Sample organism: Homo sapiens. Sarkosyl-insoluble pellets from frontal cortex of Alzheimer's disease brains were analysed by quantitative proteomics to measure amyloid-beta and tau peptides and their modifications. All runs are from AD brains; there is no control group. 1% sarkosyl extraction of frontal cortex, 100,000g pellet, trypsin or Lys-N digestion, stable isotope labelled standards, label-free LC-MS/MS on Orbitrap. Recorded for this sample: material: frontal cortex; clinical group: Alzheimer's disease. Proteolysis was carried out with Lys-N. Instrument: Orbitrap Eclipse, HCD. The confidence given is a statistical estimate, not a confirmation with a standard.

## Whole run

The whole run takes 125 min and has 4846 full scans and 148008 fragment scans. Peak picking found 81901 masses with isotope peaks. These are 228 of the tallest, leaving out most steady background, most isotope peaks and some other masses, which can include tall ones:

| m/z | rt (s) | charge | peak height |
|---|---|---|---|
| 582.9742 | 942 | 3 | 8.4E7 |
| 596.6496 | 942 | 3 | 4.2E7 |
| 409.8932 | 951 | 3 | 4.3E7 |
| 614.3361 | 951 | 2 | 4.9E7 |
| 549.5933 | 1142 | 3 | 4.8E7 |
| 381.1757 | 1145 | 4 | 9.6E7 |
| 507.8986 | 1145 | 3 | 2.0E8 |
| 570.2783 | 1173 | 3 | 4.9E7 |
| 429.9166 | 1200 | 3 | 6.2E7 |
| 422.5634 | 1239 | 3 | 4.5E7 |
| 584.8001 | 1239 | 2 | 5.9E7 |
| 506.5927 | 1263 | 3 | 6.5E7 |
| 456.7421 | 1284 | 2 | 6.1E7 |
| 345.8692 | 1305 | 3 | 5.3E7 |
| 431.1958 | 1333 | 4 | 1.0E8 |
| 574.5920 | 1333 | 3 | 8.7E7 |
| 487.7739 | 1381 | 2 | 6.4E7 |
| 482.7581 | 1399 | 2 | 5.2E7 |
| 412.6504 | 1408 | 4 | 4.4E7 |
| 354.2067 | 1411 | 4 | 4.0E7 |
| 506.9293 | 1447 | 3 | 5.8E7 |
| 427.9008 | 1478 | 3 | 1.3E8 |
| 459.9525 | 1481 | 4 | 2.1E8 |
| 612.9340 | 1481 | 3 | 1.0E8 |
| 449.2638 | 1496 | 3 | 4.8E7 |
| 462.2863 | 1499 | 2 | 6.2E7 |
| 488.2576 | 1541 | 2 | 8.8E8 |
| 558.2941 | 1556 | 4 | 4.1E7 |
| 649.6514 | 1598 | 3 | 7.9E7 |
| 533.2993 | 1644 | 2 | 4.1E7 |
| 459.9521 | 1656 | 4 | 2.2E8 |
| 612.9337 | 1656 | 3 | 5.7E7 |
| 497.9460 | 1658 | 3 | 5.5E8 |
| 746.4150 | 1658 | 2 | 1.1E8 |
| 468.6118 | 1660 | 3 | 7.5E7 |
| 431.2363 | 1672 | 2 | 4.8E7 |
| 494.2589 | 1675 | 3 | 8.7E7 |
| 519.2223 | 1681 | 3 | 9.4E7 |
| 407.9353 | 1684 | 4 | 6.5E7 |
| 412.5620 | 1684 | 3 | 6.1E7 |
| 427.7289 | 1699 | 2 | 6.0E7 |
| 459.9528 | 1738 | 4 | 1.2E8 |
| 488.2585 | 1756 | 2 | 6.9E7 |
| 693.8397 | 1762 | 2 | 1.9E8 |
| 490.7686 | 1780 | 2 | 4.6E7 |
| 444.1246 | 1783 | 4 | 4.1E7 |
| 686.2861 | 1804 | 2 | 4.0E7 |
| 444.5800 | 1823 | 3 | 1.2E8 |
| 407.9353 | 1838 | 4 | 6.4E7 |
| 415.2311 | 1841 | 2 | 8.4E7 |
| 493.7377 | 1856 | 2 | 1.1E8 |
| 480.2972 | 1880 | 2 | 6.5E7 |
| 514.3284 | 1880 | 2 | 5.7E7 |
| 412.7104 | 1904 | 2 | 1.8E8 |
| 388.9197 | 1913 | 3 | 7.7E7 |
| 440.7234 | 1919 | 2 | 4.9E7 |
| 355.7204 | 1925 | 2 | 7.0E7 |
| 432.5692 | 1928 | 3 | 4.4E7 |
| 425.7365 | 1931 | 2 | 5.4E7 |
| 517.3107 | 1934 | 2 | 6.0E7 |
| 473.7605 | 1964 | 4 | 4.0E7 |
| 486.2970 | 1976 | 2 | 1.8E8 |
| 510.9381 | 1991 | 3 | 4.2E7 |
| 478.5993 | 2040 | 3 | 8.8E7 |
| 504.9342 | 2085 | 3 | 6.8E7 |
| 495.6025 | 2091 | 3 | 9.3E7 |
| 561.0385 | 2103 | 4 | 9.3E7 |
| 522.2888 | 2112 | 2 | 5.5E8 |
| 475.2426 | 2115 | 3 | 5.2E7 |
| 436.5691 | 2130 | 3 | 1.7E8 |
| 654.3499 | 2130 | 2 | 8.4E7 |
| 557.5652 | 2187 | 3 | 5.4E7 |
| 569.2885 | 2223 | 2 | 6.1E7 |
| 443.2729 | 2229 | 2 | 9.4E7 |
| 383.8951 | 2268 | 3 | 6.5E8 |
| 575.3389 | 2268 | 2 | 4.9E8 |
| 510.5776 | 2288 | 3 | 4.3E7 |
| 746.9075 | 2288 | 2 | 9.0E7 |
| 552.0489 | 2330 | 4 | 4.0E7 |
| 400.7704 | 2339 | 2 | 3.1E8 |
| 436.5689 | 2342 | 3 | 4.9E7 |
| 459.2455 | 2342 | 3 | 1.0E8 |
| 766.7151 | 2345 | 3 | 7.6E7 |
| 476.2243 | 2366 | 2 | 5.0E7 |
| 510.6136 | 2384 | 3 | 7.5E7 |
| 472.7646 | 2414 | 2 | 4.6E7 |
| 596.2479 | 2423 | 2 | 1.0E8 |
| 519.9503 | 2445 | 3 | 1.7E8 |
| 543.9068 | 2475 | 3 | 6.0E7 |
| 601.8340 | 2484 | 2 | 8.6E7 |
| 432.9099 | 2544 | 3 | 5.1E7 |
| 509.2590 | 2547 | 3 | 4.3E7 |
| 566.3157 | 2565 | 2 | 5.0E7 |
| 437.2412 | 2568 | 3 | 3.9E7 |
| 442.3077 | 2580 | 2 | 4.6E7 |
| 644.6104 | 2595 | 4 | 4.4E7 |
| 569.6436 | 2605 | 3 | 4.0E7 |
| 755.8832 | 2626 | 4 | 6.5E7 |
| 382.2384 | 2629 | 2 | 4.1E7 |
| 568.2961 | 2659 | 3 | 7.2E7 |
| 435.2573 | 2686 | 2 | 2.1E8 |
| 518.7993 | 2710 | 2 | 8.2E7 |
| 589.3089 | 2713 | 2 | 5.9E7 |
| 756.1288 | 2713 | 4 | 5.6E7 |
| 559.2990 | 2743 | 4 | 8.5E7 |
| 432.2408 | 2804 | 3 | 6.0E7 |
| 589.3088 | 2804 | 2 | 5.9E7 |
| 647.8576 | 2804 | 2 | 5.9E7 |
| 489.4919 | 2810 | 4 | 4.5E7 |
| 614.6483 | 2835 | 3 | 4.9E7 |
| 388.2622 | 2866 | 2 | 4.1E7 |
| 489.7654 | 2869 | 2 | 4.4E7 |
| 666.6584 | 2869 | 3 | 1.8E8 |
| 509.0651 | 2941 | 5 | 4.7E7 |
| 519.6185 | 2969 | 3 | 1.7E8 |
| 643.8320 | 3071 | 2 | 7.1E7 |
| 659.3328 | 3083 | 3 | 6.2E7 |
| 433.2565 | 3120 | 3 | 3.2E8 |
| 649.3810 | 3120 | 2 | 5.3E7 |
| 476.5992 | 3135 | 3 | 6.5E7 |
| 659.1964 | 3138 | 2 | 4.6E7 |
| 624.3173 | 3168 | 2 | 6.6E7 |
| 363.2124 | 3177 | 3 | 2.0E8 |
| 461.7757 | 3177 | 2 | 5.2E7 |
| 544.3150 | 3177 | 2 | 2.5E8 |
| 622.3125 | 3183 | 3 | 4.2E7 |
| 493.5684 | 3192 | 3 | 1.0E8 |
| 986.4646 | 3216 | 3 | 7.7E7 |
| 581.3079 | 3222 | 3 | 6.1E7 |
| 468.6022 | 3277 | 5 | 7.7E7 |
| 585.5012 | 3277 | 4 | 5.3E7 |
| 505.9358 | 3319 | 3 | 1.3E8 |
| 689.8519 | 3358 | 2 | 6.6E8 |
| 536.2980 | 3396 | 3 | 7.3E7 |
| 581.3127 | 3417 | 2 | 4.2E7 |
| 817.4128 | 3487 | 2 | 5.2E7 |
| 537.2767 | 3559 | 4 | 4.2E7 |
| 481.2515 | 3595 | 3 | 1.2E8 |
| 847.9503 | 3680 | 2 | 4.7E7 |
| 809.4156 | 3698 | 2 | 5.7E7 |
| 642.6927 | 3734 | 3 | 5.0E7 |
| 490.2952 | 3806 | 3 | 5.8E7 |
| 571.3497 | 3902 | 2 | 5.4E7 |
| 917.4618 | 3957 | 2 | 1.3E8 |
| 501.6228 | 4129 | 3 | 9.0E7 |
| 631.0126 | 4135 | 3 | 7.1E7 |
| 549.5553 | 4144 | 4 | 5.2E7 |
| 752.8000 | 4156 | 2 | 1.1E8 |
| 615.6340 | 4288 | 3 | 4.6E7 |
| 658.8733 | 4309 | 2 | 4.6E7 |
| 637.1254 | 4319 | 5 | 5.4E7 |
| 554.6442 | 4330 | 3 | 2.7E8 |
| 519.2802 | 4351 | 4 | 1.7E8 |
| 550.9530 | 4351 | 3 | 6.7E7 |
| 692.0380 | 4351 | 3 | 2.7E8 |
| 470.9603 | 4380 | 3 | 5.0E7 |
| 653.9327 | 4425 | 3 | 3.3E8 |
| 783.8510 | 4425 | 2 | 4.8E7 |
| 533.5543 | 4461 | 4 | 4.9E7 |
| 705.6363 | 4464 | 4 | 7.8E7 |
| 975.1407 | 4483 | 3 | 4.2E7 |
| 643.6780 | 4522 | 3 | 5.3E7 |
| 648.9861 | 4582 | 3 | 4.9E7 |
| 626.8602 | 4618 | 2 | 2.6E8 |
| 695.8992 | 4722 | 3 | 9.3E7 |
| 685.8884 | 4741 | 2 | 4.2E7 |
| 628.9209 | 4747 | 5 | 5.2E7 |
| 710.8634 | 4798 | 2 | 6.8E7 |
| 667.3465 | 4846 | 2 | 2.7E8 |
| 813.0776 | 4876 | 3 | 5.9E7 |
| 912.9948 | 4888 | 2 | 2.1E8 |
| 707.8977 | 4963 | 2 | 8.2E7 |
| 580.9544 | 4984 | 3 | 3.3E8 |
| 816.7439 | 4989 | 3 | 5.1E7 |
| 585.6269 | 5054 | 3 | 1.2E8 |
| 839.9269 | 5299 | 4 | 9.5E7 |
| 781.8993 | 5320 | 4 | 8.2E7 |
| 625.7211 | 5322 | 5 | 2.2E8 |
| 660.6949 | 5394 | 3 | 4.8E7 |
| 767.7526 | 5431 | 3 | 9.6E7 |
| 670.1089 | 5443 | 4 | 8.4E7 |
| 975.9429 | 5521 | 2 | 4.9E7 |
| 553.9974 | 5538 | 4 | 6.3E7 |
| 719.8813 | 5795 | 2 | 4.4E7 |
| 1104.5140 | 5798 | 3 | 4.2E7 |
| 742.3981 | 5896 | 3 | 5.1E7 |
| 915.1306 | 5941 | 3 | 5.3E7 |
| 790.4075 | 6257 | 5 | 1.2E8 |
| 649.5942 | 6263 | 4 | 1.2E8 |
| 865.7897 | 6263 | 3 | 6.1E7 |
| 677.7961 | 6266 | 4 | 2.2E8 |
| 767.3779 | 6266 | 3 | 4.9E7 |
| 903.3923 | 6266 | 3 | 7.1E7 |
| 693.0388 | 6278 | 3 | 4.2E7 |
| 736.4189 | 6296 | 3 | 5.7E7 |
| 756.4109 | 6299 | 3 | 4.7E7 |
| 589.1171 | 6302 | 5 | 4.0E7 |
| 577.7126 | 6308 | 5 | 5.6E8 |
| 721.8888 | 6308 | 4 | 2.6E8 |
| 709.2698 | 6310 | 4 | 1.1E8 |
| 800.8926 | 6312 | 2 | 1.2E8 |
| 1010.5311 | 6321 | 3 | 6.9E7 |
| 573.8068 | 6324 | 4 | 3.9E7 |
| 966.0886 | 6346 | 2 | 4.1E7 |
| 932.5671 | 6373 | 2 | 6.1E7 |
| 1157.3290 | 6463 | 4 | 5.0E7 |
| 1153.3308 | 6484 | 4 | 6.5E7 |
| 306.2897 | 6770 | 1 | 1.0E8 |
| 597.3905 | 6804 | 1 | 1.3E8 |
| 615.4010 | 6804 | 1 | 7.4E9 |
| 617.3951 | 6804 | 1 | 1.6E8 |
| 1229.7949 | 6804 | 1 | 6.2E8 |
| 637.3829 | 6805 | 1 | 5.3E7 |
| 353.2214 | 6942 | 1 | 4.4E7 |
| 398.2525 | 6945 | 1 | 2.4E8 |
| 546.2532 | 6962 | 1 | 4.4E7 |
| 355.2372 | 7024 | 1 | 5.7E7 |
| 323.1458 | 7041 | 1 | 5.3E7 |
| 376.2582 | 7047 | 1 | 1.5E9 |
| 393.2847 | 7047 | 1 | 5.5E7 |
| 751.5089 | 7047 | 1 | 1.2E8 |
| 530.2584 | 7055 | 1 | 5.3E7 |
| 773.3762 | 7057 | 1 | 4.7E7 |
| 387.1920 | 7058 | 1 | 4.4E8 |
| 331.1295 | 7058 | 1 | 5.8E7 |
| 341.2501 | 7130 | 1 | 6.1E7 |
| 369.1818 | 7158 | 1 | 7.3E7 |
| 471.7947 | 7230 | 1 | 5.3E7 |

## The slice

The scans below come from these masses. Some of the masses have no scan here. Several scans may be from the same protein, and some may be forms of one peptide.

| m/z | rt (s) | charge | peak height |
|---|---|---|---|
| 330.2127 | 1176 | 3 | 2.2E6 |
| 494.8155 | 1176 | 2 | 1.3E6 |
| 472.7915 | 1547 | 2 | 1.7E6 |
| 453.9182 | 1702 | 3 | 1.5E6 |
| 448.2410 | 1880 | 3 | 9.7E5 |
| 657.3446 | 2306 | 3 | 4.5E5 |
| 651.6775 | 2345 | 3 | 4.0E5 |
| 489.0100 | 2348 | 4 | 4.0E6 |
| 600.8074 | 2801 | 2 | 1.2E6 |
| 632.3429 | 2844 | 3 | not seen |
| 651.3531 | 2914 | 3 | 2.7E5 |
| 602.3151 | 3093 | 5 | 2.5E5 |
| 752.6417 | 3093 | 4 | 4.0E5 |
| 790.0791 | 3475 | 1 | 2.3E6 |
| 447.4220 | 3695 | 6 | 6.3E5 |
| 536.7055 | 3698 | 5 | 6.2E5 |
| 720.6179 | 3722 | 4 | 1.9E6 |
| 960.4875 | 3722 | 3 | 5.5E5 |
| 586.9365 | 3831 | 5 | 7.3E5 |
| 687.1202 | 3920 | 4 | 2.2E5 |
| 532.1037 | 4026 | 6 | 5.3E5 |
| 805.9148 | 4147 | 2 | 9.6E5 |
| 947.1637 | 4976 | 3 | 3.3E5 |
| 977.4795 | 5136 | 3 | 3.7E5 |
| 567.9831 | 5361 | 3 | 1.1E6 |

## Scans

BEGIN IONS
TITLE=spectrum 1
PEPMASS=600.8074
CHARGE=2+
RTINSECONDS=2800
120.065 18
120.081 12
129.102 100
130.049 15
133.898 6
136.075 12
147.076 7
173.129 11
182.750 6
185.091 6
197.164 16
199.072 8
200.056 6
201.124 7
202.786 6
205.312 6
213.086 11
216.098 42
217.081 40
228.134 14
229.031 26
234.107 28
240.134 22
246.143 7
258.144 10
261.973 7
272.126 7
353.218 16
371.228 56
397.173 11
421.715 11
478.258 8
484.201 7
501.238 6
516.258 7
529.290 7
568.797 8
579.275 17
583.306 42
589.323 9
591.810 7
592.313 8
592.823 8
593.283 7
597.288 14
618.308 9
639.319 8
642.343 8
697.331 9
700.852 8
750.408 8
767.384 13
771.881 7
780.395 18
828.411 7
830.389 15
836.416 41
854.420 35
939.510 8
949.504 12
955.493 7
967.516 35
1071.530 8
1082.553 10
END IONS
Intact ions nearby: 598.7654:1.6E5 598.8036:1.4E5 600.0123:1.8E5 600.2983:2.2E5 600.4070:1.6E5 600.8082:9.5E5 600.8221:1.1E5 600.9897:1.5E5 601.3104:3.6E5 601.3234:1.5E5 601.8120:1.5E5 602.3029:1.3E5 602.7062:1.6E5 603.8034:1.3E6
Shortlist:
  KEIPDPSSINT [99%]
Annotation: 120.07 -> y1, 173.13 -> internal-SI-CO, 185.09 -> internal-PS, 201.12 -> internal-SI, 213.09 -> internal-PD, 216.10 -> y2-H2O, 217.08 -> y2-NH3, 228.13 -> internal-IN, 234.11 -> y2, 240.13 -> b2-H2O, 258.14 -> b2, 353.22 -> b3-H2O, 371.23 -> b3, 397.17 -> internal-PDPS, 484.20 -> internal-PDPSS, 583.31 -> b5, 591.81 -> precursor-H2O^2+, 592.31 -> precursor-H2O^2+ isotope, 597.29 -> internal-PDPSSI, 618.31 -> y6, 767.38 -> b7, 830.39 -> y8, 836.42 -> b8-H2O, 854.42 -> b8, 939.51 -> a9, 949.50 -> b9-H2O, 967.52 -> b9

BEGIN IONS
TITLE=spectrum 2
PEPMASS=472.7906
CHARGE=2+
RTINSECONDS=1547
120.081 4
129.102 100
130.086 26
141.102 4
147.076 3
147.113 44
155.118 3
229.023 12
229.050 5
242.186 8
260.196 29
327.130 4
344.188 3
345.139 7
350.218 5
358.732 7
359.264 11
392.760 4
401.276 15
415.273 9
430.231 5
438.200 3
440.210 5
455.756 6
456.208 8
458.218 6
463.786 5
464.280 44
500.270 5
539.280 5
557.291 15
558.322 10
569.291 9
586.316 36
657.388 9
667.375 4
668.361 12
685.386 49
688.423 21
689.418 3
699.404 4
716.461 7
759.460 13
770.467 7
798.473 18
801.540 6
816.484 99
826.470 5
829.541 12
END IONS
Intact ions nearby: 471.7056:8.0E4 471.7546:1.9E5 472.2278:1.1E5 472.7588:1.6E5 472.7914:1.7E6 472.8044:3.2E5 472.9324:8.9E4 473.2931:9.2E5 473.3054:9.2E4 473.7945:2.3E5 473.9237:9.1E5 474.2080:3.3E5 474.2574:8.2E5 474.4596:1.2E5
Shortlist:
  KGASEIVLK [99%]
Annotation: 129.10 -> y1-H2O, 130.09 -> y1-NH3, 147.11 -> y1, 242.19 -> y2-H2O, 260.20 -> y2, 344.19 -> b4, 345.14 -> internal-GASE, 359.26 -> y3, 456.21 -> b5-NH3, 463.79 -> precursor-H2O^2+, 464.28 -> precursor-NH3^2+, 558.32 -> a6, 569.29 -> b6-NH3, 586.32 -> b6, 657.39 -> a7, 667.38 -> b7-H2O, 668.36 -> b7-NH3, 685.39 -> b7, 688.42 -> y6, 759.46 -> y7, 798.47 -> b8, 816.48 -> y8

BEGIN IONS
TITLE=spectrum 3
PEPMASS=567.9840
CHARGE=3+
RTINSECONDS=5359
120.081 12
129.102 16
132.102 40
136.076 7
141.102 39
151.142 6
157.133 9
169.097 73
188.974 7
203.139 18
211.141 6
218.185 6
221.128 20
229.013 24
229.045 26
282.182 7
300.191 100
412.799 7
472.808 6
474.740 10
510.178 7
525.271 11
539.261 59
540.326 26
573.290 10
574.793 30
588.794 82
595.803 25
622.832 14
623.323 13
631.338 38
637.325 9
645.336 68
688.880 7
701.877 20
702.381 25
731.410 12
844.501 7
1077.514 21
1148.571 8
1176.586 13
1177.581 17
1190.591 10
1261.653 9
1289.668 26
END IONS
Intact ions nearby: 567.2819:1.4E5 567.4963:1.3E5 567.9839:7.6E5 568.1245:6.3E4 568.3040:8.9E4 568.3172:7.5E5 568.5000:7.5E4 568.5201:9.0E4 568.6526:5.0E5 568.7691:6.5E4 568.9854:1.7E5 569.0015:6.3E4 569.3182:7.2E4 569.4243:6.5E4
Shortlist:
  KRFGLEGC(+57.02)EVLIPAL [99%]
Annotation: 120.08 -> imm. F, 132.10 -> y1, 141.10 -> internal-PA-CO, 169.10 -> internal-PA, 203.14 -> y2, 282.18 -> y3-H2O, 300.19 -> y3, 474.74 -> b8^2+, 539.26 -> b9^2+, 588.79 -> b10^2+, 645.34 -> b11^2+, 701.88 -> b12^2+, 702.38 -> b12^2+ isotope, 1077.51 -> b9, 1176.59 -> b10, 1177.58 -> b10 isotope, 1289.67 -> b11

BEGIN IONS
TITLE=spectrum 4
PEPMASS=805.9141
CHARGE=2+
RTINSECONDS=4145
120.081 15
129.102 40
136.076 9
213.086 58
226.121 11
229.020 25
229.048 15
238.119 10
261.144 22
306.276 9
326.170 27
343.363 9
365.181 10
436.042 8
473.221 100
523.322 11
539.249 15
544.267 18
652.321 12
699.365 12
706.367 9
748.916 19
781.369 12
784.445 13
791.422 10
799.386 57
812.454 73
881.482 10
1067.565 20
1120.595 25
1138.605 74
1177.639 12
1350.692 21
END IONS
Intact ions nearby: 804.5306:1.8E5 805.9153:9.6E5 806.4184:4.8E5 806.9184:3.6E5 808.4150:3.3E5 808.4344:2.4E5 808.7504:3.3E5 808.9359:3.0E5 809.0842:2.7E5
Shortlist:
  KTSPVEGLPGTAPDLE [90%]
Annotation: 213.09 -> internal-PD, 261.14 -> y2, 326.17 -> internal-PVE, 473.22 -> y4, 539.25 -> internal-PGTAPD, 544.27 -> y5, 699.37 -> b7, 781.37 -> y8-H2O, 799.39 -> y8, 812.45 -> b8, 1067.57 -> b11, 1120.60 -> b12-H2O, 1138.61 -> b12, 1350.69 -> b14

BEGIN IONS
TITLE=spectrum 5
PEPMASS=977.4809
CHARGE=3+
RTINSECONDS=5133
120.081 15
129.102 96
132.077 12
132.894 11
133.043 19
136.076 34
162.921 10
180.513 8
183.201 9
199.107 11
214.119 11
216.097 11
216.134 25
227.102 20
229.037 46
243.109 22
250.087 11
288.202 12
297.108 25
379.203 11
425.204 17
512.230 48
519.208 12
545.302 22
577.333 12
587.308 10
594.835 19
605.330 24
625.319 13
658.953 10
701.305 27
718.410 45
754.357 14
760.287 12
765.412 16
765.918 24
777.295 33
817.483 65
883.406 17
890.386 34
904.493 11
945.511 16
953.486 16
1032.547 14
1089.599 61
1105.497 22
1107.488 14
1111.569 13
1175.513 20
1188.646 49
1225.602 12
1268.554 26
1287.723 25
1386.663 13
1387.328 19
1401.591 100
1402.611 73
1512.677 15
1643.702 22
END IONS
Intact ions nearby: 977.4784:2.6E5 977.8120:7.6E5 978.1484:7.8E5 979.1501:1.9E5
Shortlist:
  KYAELLVSQGVVNQPEYEEEISKYD [99%]
Annotation: 136.08 -> imm. Y, 199.11 -> internal-PE-CO, 214.12 -> internal-VN, 216.10 -> internal-SQ, 216.13 -> internal-SK, 227.10 -> internal-PE, 243.11 -> internal-NQ, 297.11 -> y2, 425.20 -> y3, 512.23 -> y4, 519.21 -> internal-PEYE, 545.30 -> b10^2+, 577.33 -> a5, 587.31 -> b5-H2O, 594.84 -> b11^2+, 605.33 -> b5, 625.32 -> y5, 701.31 -> y11^2+, 718.41 -> b6, 754.36 -> y6, 765.41 -> b14^2+, 765.92 -> b14^2+ isotope, 777.30 -> internal-PEYEEE, 817.48 -> b7, 883.41 -> y7, 1089.60 -> b10, 1175.51 -> y9, 1188.65 -> b11, 1287.72 -> b12, 1401.59 -> y11, 1643.70 -> y13

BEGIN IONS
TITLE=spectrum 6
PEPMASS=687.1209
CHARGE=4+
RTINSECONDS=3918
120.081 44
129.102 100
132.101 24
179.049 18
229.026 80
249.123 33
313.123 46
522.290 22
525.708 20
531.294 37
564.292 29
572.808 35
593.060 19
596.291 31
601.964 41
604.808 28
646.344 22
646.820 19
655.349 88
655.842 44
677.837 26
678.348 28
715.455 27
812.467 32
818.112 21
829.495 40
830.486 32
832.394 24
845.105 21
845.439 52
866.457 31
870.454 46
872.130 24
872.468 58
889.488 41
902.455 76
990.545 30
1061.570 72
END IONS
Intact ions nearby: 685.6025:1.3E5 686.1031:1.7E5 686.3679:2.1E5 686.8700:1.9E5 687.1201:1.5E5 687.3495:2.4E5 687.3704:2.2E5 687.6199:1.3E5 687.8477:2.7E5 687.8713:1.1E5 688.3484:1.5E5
Shortlist:
  KC(+57.02)QRAGITVRM(+15.99)VTGDNINTARAIAI [90%]
Annotation: 132.10 -> y1, 601.96 -> b16^3+, 715.46 -> y7, 812.47 -> y8-NH3, 829.50 -> y8, 845.44 -> b15^2+, 866.46 -> y16^2+, 872.13 -> b24^3+, 872.47 -> b24^3+ isotope, 902.46 -> b16^2+

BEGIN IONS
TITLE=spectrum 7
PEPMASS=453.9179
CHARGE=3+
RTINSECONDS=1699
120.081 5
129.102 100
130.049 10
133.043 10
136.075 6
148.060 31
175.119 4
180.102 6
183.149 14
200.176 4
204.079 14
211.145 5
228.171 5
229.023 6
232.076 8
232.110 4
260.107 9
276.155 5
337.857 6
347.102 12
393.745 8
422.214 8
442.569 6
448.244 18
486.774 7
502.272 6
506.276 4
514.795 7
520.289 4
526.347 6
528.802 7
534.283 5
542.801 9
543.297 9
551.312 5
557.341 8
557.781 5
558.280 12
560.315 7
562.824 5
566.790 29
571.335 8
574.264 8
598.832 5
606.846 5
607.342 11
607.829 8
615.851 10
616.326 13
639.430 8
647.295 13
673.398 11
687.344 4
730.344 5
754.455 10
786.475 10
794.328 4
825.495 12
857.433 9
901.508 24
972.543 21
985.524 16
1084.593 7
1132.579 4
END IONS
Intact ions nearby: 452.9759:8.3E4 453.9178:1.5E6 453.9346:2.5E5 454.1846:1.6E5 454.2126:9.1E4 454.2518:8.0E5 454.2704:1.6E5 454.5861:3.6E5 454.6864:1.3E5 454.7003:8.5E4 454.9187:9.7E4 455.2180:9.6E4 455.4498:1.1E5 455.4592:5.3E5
Shortlist:
  KVC(+57.02)ADLIRGAKE [99%]
Annotation: 130.05 -> y1-H2O, 133.04 -> imm. C(cam), 148.06 -> y1, 200.18 -> a2, 204.08 -> internal-C(+57.02)A-CO, 211.15 -> b2-NH3, 228.17 -> b2, 232.08 -> internal-C(+57.02)A, 232.11 -> internal-VC(+57.02)-CO, 260.11 -> internal-VC(+57.02), 276.16 -> y2, 347.10 -> internal-C(+57.02)AD, 393.75 -> y7^2+, 448.24 -> precursor-NH3^3+, 486.77 -> y9^2+, 534.28 -> b10-NH3^2+, 542.80 -> b10^2+, 557.78 -> y10-H2O^2+, 558.28 -> y10-NH3^2+, 560.32 -> y5, 566.79 -> y10^2+, 574.26 -> b5, 606.85 -> b11^2+, 616.33 -> y11^2+, 673.40 -> y6, 687.34 -> b6, 786.48 -> y7, 901.51 -> y8, 972.54 -> y9, 1084.59 -> b10, 1132.58 -> y10

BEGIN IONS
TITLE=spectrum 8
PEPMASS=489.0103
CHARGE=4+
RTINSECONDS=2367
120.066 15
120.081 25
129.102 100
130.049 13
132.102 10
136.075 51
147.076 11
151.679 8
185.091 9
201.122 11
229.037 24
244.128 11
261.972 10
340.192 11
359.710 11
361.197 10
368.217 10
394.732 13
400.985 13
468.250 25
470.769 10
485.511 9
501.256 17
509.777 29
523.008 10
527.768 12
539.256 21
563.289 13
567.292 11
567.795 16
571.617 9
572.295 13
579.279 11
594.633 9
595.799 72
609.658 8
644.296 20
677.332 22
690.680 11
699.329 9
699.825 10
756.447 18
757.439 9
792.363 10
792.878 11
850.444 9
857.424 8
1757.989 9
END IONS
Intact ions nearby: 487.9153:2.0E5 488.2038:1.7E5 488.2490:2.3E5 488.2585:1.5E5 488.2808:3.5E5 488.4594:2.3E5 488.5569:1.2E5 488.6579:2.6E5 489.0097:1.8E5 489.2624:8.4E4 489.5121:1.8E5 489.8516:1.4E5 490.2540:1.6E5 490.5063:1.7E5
Shortlist:
  KIKETYGDTEAIC(+57.02)RRL [90%]
Annotation: 132.10 -> y1, 136.08 -> imm. Y, 340.19 -> y8^3+, 394.73 -> y6^2+, 468.25 -> b8^2+, 501.26 -> y8-NH3^2+, 509.78 -> y8^2+, 567.29 -> y9^2+, 567.80 -> y9^2+ isotope, 595.80 -> y10^2+, 677.33 -> y11^2+, 792.36 -> y13^2+

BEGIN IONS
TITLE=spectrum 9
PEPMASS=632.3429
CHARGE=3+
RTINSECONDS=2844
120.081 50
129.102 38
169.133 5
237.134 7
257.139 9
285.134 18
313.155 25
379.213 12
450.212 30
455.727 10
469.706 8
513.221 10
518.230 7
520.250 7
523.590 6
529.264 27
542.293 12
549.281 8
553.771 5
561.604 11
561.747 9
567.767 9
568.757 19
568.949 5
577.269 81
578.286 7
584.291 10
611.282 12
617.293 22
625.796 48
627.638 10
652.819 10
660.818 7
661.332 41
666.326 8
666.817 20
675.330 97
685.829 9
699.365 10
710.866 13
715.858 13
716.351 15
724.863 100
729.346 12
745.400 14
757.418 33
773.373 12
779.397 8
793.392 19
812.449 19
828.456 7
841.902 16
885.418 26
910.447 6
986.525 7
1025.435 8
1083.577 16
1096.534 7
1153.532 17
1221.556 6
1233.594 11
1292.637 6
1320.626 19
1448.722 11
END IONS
Relative to scan 4, the neutral mass is about 284.19 Da heavier. The peaks in common include scan 4's b7 and b8. Shifted by that mass: scan 4's y4 to 757.42 (y6 here), y5 to 828.46 (y7 here), y8 to 1083.58 (y10 here).
Shortlist:
  KTSPVEGLPGTAPDLEKR [90%]
Annotation: 379.21 -> y6^2+, 542.29 -> y10^2+, 699.37 -> b7, 757.42 -> y6, 812.45 -> b8, 828.46 -> y7, 986.53 -> y9, 1083.58 -> y10

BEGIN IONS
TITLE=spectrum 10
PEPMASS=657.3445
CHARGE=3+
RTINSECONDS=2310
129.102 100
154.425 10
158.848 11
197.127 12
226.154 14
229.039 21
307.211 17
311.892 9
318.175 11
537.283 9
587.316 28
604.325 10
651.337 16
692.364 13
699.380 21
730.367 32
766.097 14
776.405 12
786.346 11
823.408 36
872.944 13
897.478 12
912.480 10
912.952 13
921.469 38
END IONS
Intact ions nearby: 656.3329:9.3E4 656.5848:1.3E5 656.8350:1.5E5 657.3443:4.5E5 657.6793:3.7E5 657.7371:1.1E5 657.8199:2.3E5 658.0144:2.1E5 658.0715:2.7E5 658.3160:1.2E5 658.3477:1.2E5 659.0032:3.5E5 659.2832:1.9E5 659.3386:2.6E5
Shortlist:
  KPVWYAGRDPAAAPATGNK [99%]
Annotation: 129.10 -> y1-H2O, 197.13 -> internal-PV, 226.15 -> b2, 307.21 -> b3-H2O, 318.18 -> y3, 537.28 -> b9^2+, 587.32 -> y6, 651.34 -> precursor-H2O^3+, 692.36 -> b13^2+, 730.37 -> y15^2+, 776.41 -> b15^2+, 823.41 -> y16^2+, 872.94 -> y17^2+, 897.48 -> y10, 912.95 -> y18-NH3^2+, 921.47 -> y18^2+

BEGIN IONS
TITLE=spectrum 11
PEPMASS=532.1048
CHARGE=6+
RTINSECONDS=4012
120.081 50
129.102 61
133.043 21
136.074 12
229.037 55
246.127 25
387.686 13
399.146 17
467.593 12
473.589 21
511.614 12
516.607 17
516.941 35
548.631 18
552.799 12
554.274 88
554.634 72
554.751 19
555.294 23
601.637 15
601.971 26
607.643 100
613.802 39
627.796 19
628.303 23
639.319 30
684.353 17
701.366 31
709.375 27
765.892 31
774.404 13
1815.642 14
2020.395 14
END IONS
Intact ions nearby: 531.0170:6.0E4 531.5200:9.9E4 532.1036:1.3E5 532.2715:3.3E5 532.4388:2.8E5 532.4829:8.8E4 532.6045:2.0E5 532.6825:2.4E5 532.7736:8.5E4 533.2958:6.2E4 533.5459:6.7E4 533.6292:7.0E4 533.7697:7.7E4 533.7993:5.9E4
Shortlist:
  KC(+57.02)GIIHPGEDFLC(+57.02)LEGKEFNRRIRNE [90%]
Annotation: 120.08 -> imm. F, 133.04 -> imm. C(cam), 473.59 -> y11^3+, 516.61 -> y12^3+, 552.80 -> y8^2+, 554.27 -> b10^2+, 555.29 -> b5-NH3, 607.64 -> y14^3+, 627.80 -> b11^2+, 628.30 -> b11^2+ isotope, 684.35 -> b12^2+, 701.37 -> y11-NH3^2+, 709.38 -> b6, 765.89 -> y12-NH3^2+, 774.40 -> y12^2+

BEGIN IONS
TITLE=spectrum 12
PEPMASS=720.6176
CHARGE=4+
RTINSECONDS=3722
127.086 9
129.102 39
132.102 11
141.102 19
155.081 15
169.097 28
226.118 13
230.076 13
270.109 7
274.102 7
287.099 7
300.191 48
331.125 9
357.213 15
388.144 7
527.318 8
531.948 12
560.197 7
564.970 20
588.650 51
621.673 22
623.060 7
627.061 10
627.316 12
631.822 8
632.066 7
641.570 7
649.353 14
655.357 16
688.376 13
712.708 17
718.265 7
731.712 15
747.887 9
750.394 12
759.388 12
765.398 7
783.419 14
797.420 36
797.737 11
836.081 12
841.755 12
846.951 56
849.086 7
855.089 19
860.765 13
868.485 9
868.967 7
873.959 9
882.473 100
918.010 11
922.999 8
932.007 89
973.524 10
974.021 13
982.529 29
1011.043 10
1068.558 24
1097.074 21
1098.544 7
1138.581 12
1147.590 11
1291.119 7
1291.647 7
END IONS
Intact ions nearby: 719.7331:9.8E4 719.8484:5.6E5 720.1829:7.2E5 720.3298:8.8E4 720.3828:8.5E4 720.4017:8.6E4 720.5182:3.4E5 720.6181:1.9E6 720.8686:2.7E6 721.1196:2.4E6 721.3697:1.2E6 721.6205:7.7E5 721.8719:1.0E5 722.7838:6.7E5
Shortlist:
  KGIIDSTHTEQRQVVAVTGDGTNDGPAL [99%]
Annotation: 127.09 -> internal-GP-CO, 132.10 -> y1, 141.10 -> b3-H2O^2+, 155.08 -> internal-GP, 169.10 -> b2-NH3, 226.12 -> internal-GPA, 230.08 -> internal-ND, 270.11 -> internal-DGP, 274.10 -> internal-TGD, 287.10 -> internal-NDG, 300.19 -> y3, 331.13 -> internal-TND, 357.21 -> y4, 388.14 -> internal-DGTN, 527.32 -> b5, 531.95 -> b14^3+, 564.97 -> b15^3+, 588.65 -> b16^3+, 621.67 -> b17^3+, 655.36 -> b18^3+, 712.71 -> b20^3+, 731.71 -> b21^3+, 747.89 -> b13^2+, 765.40 -> b22^3+, 797.42 -> b14^2+, 841.76 -> b24^3+, 846.95 -> b15^2+, 860.77 -> b25^3+, 873.96 -> b16-NH3^2+, 882.47 -> b16^2+, 923.00 -> b17-H2O^2+, 932.01 -> b17^2+, 973.52 -> b18-H2O^2+, 974.02 -> b18-NH3^2+, 982.53 -> b18^2+, 1011.04 -> b19^2+, 1068.56 -> b20^2+, 1097.07 -> b21^2+, 1138.58 -> b22-H2O^2+, 1147.59 -> b22^2+, 1291.12 -> y25^2+

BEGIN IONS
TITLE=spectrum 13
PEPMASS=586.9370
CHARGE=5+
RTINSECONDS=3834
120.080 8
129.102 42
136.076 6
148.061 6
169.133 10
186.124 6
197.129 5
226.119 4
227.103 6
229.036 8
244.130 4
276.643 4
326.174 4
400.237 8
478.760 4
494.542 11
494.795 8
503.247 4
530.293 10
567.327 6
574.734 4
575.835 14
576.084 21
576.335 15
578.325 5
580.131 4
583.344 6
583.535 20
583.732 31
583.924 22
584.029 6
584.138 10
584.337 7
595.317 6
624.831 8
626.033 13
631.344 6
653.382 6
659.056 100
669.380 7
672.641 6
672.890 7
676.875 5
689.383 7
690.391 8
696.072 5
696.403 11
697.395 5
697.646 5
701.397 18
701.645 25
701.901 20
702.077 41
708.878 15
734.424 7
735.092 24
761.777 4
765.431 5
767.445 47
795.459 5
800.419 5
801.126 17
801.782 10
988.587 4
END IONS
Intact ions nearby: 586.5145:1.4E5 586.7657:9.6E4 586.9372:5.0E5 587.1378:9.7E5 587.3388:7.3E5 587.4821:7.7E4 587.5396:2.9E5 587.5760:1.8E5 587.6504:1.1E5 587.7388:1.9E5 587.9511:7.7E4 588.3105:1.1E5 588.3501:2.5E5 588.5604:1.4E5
Shortlist:
  KDTGKTPVEPEVAIHRIRITLTSRNV [90%]
Annotation: 226.12 -> b2-H2O, 227.10 -> b2-NH3, 244.13 -> b2, 326.17 -> internal-PVE, 478.76 -> b9^2+, 530.29 -> b5, 583.34 -> precursor-H2O^5+, 583.54 -> precursor-NH3^5+, 583.73 -> precursor-NH3^5+ isotope, 631.34 -> b6, 659.06 -> y17^3+, 689.38 -> y6, 702.08 -> y18^3+, 735.09 -> y19^3+, 767.45 -> y20^3+, 801.13 -> y21^3+

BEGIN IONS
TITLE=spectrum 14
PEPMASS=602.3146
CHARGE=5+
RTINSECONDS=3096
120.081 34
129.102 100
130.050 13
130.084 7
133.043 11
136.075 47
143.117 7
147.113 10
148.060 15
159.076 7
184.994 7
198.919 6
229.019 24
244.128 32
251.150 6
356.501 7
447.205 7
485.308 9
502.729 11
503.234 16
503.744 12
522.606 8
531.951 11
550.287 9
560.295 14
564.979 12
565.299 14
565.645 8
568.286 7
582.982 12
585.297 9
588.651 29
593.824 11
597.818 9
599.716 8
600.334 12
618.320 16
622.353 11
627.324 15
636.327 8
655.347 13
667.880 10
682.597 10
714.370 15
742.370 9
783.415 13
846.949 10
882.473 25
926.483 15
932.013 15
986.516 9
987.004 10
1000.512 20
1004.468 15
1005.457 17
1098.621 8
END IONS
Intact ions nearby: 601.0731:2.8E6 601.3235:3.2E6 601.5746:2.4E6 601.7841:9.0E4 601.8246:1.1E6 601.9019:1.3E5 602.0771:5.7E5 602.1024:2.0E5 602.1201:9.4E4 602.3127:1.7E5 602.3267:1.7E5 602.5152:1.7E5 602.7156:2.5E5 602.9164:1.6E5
Against scan 12, the neutral mass is about 128.10 Da heavier. The peaks in common include that scan's b14^3+, b15^2+, b15^3+, b16^2+, b16^3+, b17^2+ and b18^3+. Shifted by that mass: scan 12's y4 to 485.31 (y5 here).
Shortlist:
  KGIIDSTHTEQRQVVAVTGDGTNDGPALK [90%]
Annotation: 129.10 -> y1-H2O, 130.08 -> y1-NH3, 147.11 -> y1, 485.31 -> y5, 531.95 -> b14^3+, 564.98 -> b15^3+, 588.65 -> b16^3+, 600.33 -> y6, 655.35 -> b18^3+, 714.37 -> y7, 846.95 -> b15^2+, 882.47 -> b16^2+, 932.01 -> b17^2+

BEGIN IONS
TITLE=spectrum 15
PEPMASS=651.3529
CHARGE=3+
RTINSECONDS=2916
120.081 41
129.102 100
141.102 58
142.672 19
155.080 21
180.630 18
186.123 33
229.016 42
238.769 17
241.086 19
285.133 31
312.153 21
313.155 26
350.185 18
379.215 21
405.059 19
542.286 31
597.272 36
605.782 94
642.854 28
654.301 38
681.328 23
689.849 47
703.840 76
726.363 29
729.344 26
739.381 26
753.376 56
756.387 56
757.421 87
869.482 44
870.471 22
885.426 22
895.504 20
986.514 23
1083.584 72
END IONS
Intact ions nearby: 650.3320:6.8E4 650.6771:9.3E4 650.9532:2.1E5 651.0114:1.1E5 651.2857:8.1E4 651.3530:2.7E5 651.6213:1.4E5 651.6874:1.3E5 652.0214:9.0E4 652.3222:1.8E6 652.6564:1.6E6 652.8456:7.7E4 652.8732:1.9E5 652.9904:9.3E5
Shortlist:
  KTSPVE(+57.02)GLPGTAPDLEKR [20%]
  K(+57.02)TSPVEGLPGTAPDLEKR [15%]
  something unlisted [65%]
Annotation (top candidate): 350.19 -> b6^2+, 379.22 -> y6^2+, 542.29 -> y10^2+, 756.39 -> b7, 757.42 -> y6, 869.48 -> b8, 986.51 -> y9, 1083.58 -> y10

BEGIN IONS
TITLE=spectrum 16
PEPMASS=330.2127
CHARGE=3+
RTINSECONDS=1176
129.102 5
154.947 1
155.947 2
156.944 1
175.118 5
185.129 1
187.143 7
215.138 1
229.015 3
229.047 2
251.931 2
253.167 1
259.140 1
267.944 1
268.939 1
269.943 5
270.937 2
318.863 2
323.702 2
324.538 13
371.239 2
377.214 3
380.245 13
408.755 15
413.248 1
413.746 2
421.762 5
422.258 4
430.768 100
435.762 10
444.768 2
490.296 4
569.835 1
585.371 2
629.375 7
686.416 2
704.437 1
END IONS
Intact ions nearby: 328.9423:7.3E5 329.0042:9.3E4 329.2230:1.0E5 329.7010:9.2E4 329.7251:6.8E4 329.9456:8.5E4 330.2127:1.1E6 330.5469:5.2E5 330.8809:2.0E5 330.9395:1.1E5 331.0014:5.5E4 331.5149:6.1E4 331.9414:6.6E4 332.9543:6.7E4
Shortlist:
  KTLRITTR [98%]
Annotation: 175.12 -> y1, 187.14 -> internal-TL-CO, 215.14 -> internal-TL, 259.14 -> y2-NH3, 323.70 -> y5^2+, 324.54 -> precursor-NH3^3+, 371.24 -> y6-H2O^2+, 377.21 -> y3, 380.25 -> y6^2+, 421.76 -> y7-H2O^2+, 422.26 -> y7-NH3^2+, 430.77 -> y7^2+, 490.30 -> y4, 629.38 -> y5-NH3

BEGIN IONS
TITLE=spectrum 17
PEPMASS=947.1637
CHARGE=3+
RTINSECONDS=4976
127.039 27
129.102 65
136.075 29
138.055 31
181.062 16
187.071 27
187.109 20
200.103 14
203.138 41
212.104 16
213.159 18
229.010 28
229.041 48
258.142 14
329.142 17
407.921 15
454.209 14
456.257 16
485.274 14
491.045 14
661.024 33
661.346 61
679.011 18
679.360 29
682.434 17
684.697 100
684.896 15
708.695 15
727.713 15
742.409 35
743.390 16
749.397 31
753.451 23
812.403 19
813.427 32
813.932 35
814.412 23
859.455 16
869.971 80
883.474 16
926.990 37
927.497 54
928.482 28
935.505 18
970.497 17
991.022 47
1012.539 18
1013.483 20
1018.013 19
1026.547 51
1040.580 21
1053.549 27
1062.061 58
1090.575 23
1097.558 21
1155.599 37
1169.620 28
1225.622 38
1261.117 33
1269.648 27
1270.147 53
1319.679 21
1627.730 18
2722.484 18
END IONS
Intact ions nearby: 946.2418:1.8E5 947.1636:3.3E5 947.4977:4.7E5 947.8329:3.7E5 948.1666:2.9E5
Shortlist:
  KQAQILASEAEKAEQINQAAGEASAVLA [99%]
Annotation: 200.10 -> internal-AAG, 203.14 -> y2, 456.26 -> b4, 485.27 -> b9^2+, 682.43 -> b6, 749.40 -> b14^2+, 753.45 -> b7, 813.43 -> b15^2+, 813.93 -> b15^2+ isotope, 859.46 -> y10, 869.97 -> b16^2+, 926.99 -> b17^2+, 927.50 -> b17^2+ isotope, 970.50 -> y11-NH3, 991.02 -> b18^2+, 1018.01 -> b19-NH3^2+, 1026.55 -> b19^2+, 1040.58 -> b10, 1053.55 -> b20-NH3^2+, 1062.06 -> b20^2+, 1090.58 -> b21^2+, 1169.62 -> b11, 1225.62 -> b24-NH3^2+, 1261.12 -> b25-NH3^2+, 1269.65 -> b25^2+, 1270.15 -> b25^2+ isotope

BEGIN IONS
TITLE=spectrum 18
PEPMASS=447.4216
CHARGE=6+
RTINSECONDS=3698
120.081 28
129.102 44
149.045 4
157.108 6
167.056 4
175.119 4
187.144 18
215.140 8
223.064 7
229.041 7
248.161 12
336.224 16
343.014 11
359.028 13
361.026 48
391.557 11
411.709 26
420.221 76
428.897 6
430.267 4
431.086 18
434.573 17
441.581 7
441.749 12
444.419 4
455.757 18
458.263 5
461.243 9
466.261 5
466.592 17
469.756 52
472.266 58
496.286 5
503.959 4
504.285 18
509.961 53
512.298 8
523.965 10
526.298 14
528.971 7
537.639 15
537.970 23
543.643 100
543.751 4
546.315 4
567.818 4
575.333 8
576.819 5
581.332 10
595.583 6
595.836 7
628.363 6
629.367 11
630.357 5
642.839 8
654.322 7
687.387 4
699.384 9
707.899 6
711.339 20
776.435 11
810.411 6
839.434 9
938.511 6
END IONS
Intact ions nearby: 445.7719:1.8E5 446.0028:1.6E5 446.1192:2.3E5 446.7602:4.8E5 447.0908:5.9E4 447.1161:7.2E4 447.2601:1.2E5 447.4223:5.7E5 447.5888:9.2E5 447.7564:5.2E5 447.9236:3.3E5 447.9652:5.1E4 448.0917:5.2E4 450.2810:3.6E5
Shortlist:
  KGPVREGDVLTLLESEREARRLR [90%]
Annotation: 157.11 -> y1-H2O, 175.12 -> y1, 187.14 -> internal-LT-CO, 215.14 -> internal-LT, 336.22 -> y5^2+, 391.56 -> y9^3+, 411.71 -> b8-NH3^2+, 420.22 -> b8^2+, 434.57 -> y10^3+, 444.42 -> precursor-H2O^6+, 461.24 -> b9-NH3^2+, 469.76 -> b9^2+, 472.27 -> y11^3+, 509.96 -> y12^3+, 526.30 -> b10^2+, 543.64 -> y13^3+, 567.82 -> b11-H2O^2+, 576.82 -> b11^2+, 581.33 -> y14^3+, 642.84 -> y10-NH3^2+, 654.32 -> internal-PVREGD, 699.38 -> y11-NH3^2+, 707.90 -> y11^2+, 839.43 -> b8, 938.51 -> b9

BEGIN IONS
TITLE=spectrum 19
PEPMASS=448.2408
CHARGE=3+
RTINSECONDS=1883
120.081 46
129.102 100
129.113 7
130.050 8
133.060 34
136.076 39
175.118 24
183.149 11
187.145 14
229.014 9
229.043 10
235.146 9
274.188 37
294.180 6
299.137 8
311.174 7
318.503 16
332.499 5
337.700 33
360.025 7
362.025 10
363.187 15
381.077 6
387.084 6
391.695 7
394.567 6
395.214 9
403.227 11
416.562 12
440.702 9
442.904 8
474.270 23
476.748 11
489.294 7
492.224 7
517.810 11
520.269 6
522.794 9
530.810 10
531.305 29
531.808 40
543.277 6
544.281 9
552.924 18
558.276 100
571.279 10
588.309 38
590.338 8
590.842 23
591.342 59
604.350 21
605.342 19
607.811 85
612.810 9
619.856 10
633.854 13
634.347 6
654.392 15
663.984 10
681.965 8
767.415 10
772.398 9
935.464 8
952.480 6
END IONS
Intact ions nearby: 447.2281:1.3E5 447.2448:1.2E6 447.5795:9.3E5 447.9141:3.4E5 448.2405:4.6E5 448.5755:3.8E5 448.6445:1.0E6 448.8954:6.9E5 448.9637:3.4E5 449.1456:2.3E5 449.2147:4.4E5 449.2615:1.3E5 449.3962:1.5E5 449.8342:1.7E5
Shortlist:
  KVYYDLTRER [99%]
Annotation: 129.11 -> imm. R, 136.08 -> imm. Y, 175.12 -> y1, 337.70 -> y5^2+, 395.21 -> y6^2+, 476.75 -> y7^2+, 544.28 -> y4-NH3, 558.28 -> y8^2+, 607.81 -> y9^2+, 772.40 -> y6-NH3, 935.46 -> y7-NH3, 952.48 -> y7

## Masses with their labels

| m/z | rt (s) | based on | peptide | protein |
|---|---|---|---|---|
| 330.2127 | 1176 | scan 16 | KTLRITTR | RPS20 |
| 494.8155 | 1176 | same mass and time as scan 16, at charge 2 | KTLRITTR | RPS20 |
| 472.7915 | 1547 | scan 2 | KGASEIVLK | ATP2B2 |
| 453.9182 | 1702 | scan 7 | KVC(+57.02)ADLIRGAKE | RPS20 |
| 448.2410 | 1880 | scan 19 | KVYYDLTRER | OGDH |
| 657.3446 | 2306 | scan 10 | KPVWYAGRDPAAAPATGNK | OGDH |
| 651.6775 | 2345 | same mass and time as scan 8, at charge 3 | KIKETYGDTEAIC(+57.02)RRL | ATP2B2 |
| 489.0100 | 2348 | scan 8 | KIKETYGDTEAIC(+57.02)RRL | ATP2B2 |
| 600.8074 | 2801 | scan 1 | KEIPDPSSINT | ATP2B2 |
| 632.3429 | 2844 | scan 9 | KTSPVEGLPGTAPDLEKR | ATP2B2 |
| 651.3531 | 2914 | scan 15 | KTSPVE(+57.02)GLPGTAPDLEKR (only a guess) | ATP2B2, if the peptide is right |
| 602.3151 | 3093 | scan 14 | KGIIDSTHTEQRQVVAVTGDGTNDGPALK | ATP2B2 |
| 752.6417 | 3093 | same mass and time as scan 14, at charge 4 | KGIIDSTHTEQRQVVAVTGDGTNDGPALK | ATP2B2 |
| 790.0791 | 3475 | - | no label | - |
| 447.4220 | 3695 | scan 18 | KGPVREGDVLTLLESEREARRLR | RPS28 |
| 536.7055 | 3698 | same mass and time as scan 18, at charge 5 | KGPVREGDVLTLLESEREARRLR | RPS28 |
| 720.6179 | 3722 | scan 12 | KGIIDSTHTEQRQVVAVTGDGTNDGPAL | ATP2B2 |
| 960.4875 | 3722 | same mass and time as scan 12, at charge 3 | KGIIDSTHTEQRQVVAVTGDGTNDGPAL | ATP2B2 |
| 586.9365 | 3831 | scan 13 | KDTGKTPVEPEVAIHRIRITLTSRNV | RPS20 |
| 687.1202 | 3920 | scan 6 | KC(+57.02)QRAGITVRM(+15.99)VTGDNINTARAIAI | ATP2B2 |
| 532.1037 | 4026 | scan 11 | KC(+57.02)GIIHPGEDFLC(+57.02)LEGKEFNRRIRNE | ATP2B2 |
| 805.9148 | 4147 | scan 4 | KTSPVEGLPGTAPDLE | ATP2B2 |
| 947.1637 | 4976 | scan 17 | KQAQILASEAEKAEQINQAAGEASAVLA | STOML2 |
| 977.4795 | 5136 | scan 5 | KYAELLVSQGVVNQPEYEEEISKYD | OGDH |
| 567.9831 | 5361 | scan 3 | KRFGLEGC(+57.02)EVLIPAL | OGDH |

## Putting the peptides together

- Scans 1, 2, 4, 6, 8, 9, 11, 12 and 14: 9 peptides of Plasma membrane calcium-transporting ATPase 2 (ATP2B2, Q01814). These scans cover residues 45-78, 522-532, 625-633, 719-769 and 801-829 of its 1243 residues. Scan 15 may belong here too.
- Scans 3, 5, 10 and 19: 4 peptides of 2-oxoglutarate dehydrogenase complex component E1 (OGDH, Q02218). These scans cover residues 276-290, 539-563, 907-916 and 981-999 of its 1023 residues.
- Scans 7, 13 and 16: 3 peptides of Small ribosomal subunit protein uS10 (RPS20, P60866). These scans cover residues 4-29, 34-45 and 59-66 of its 119 residues.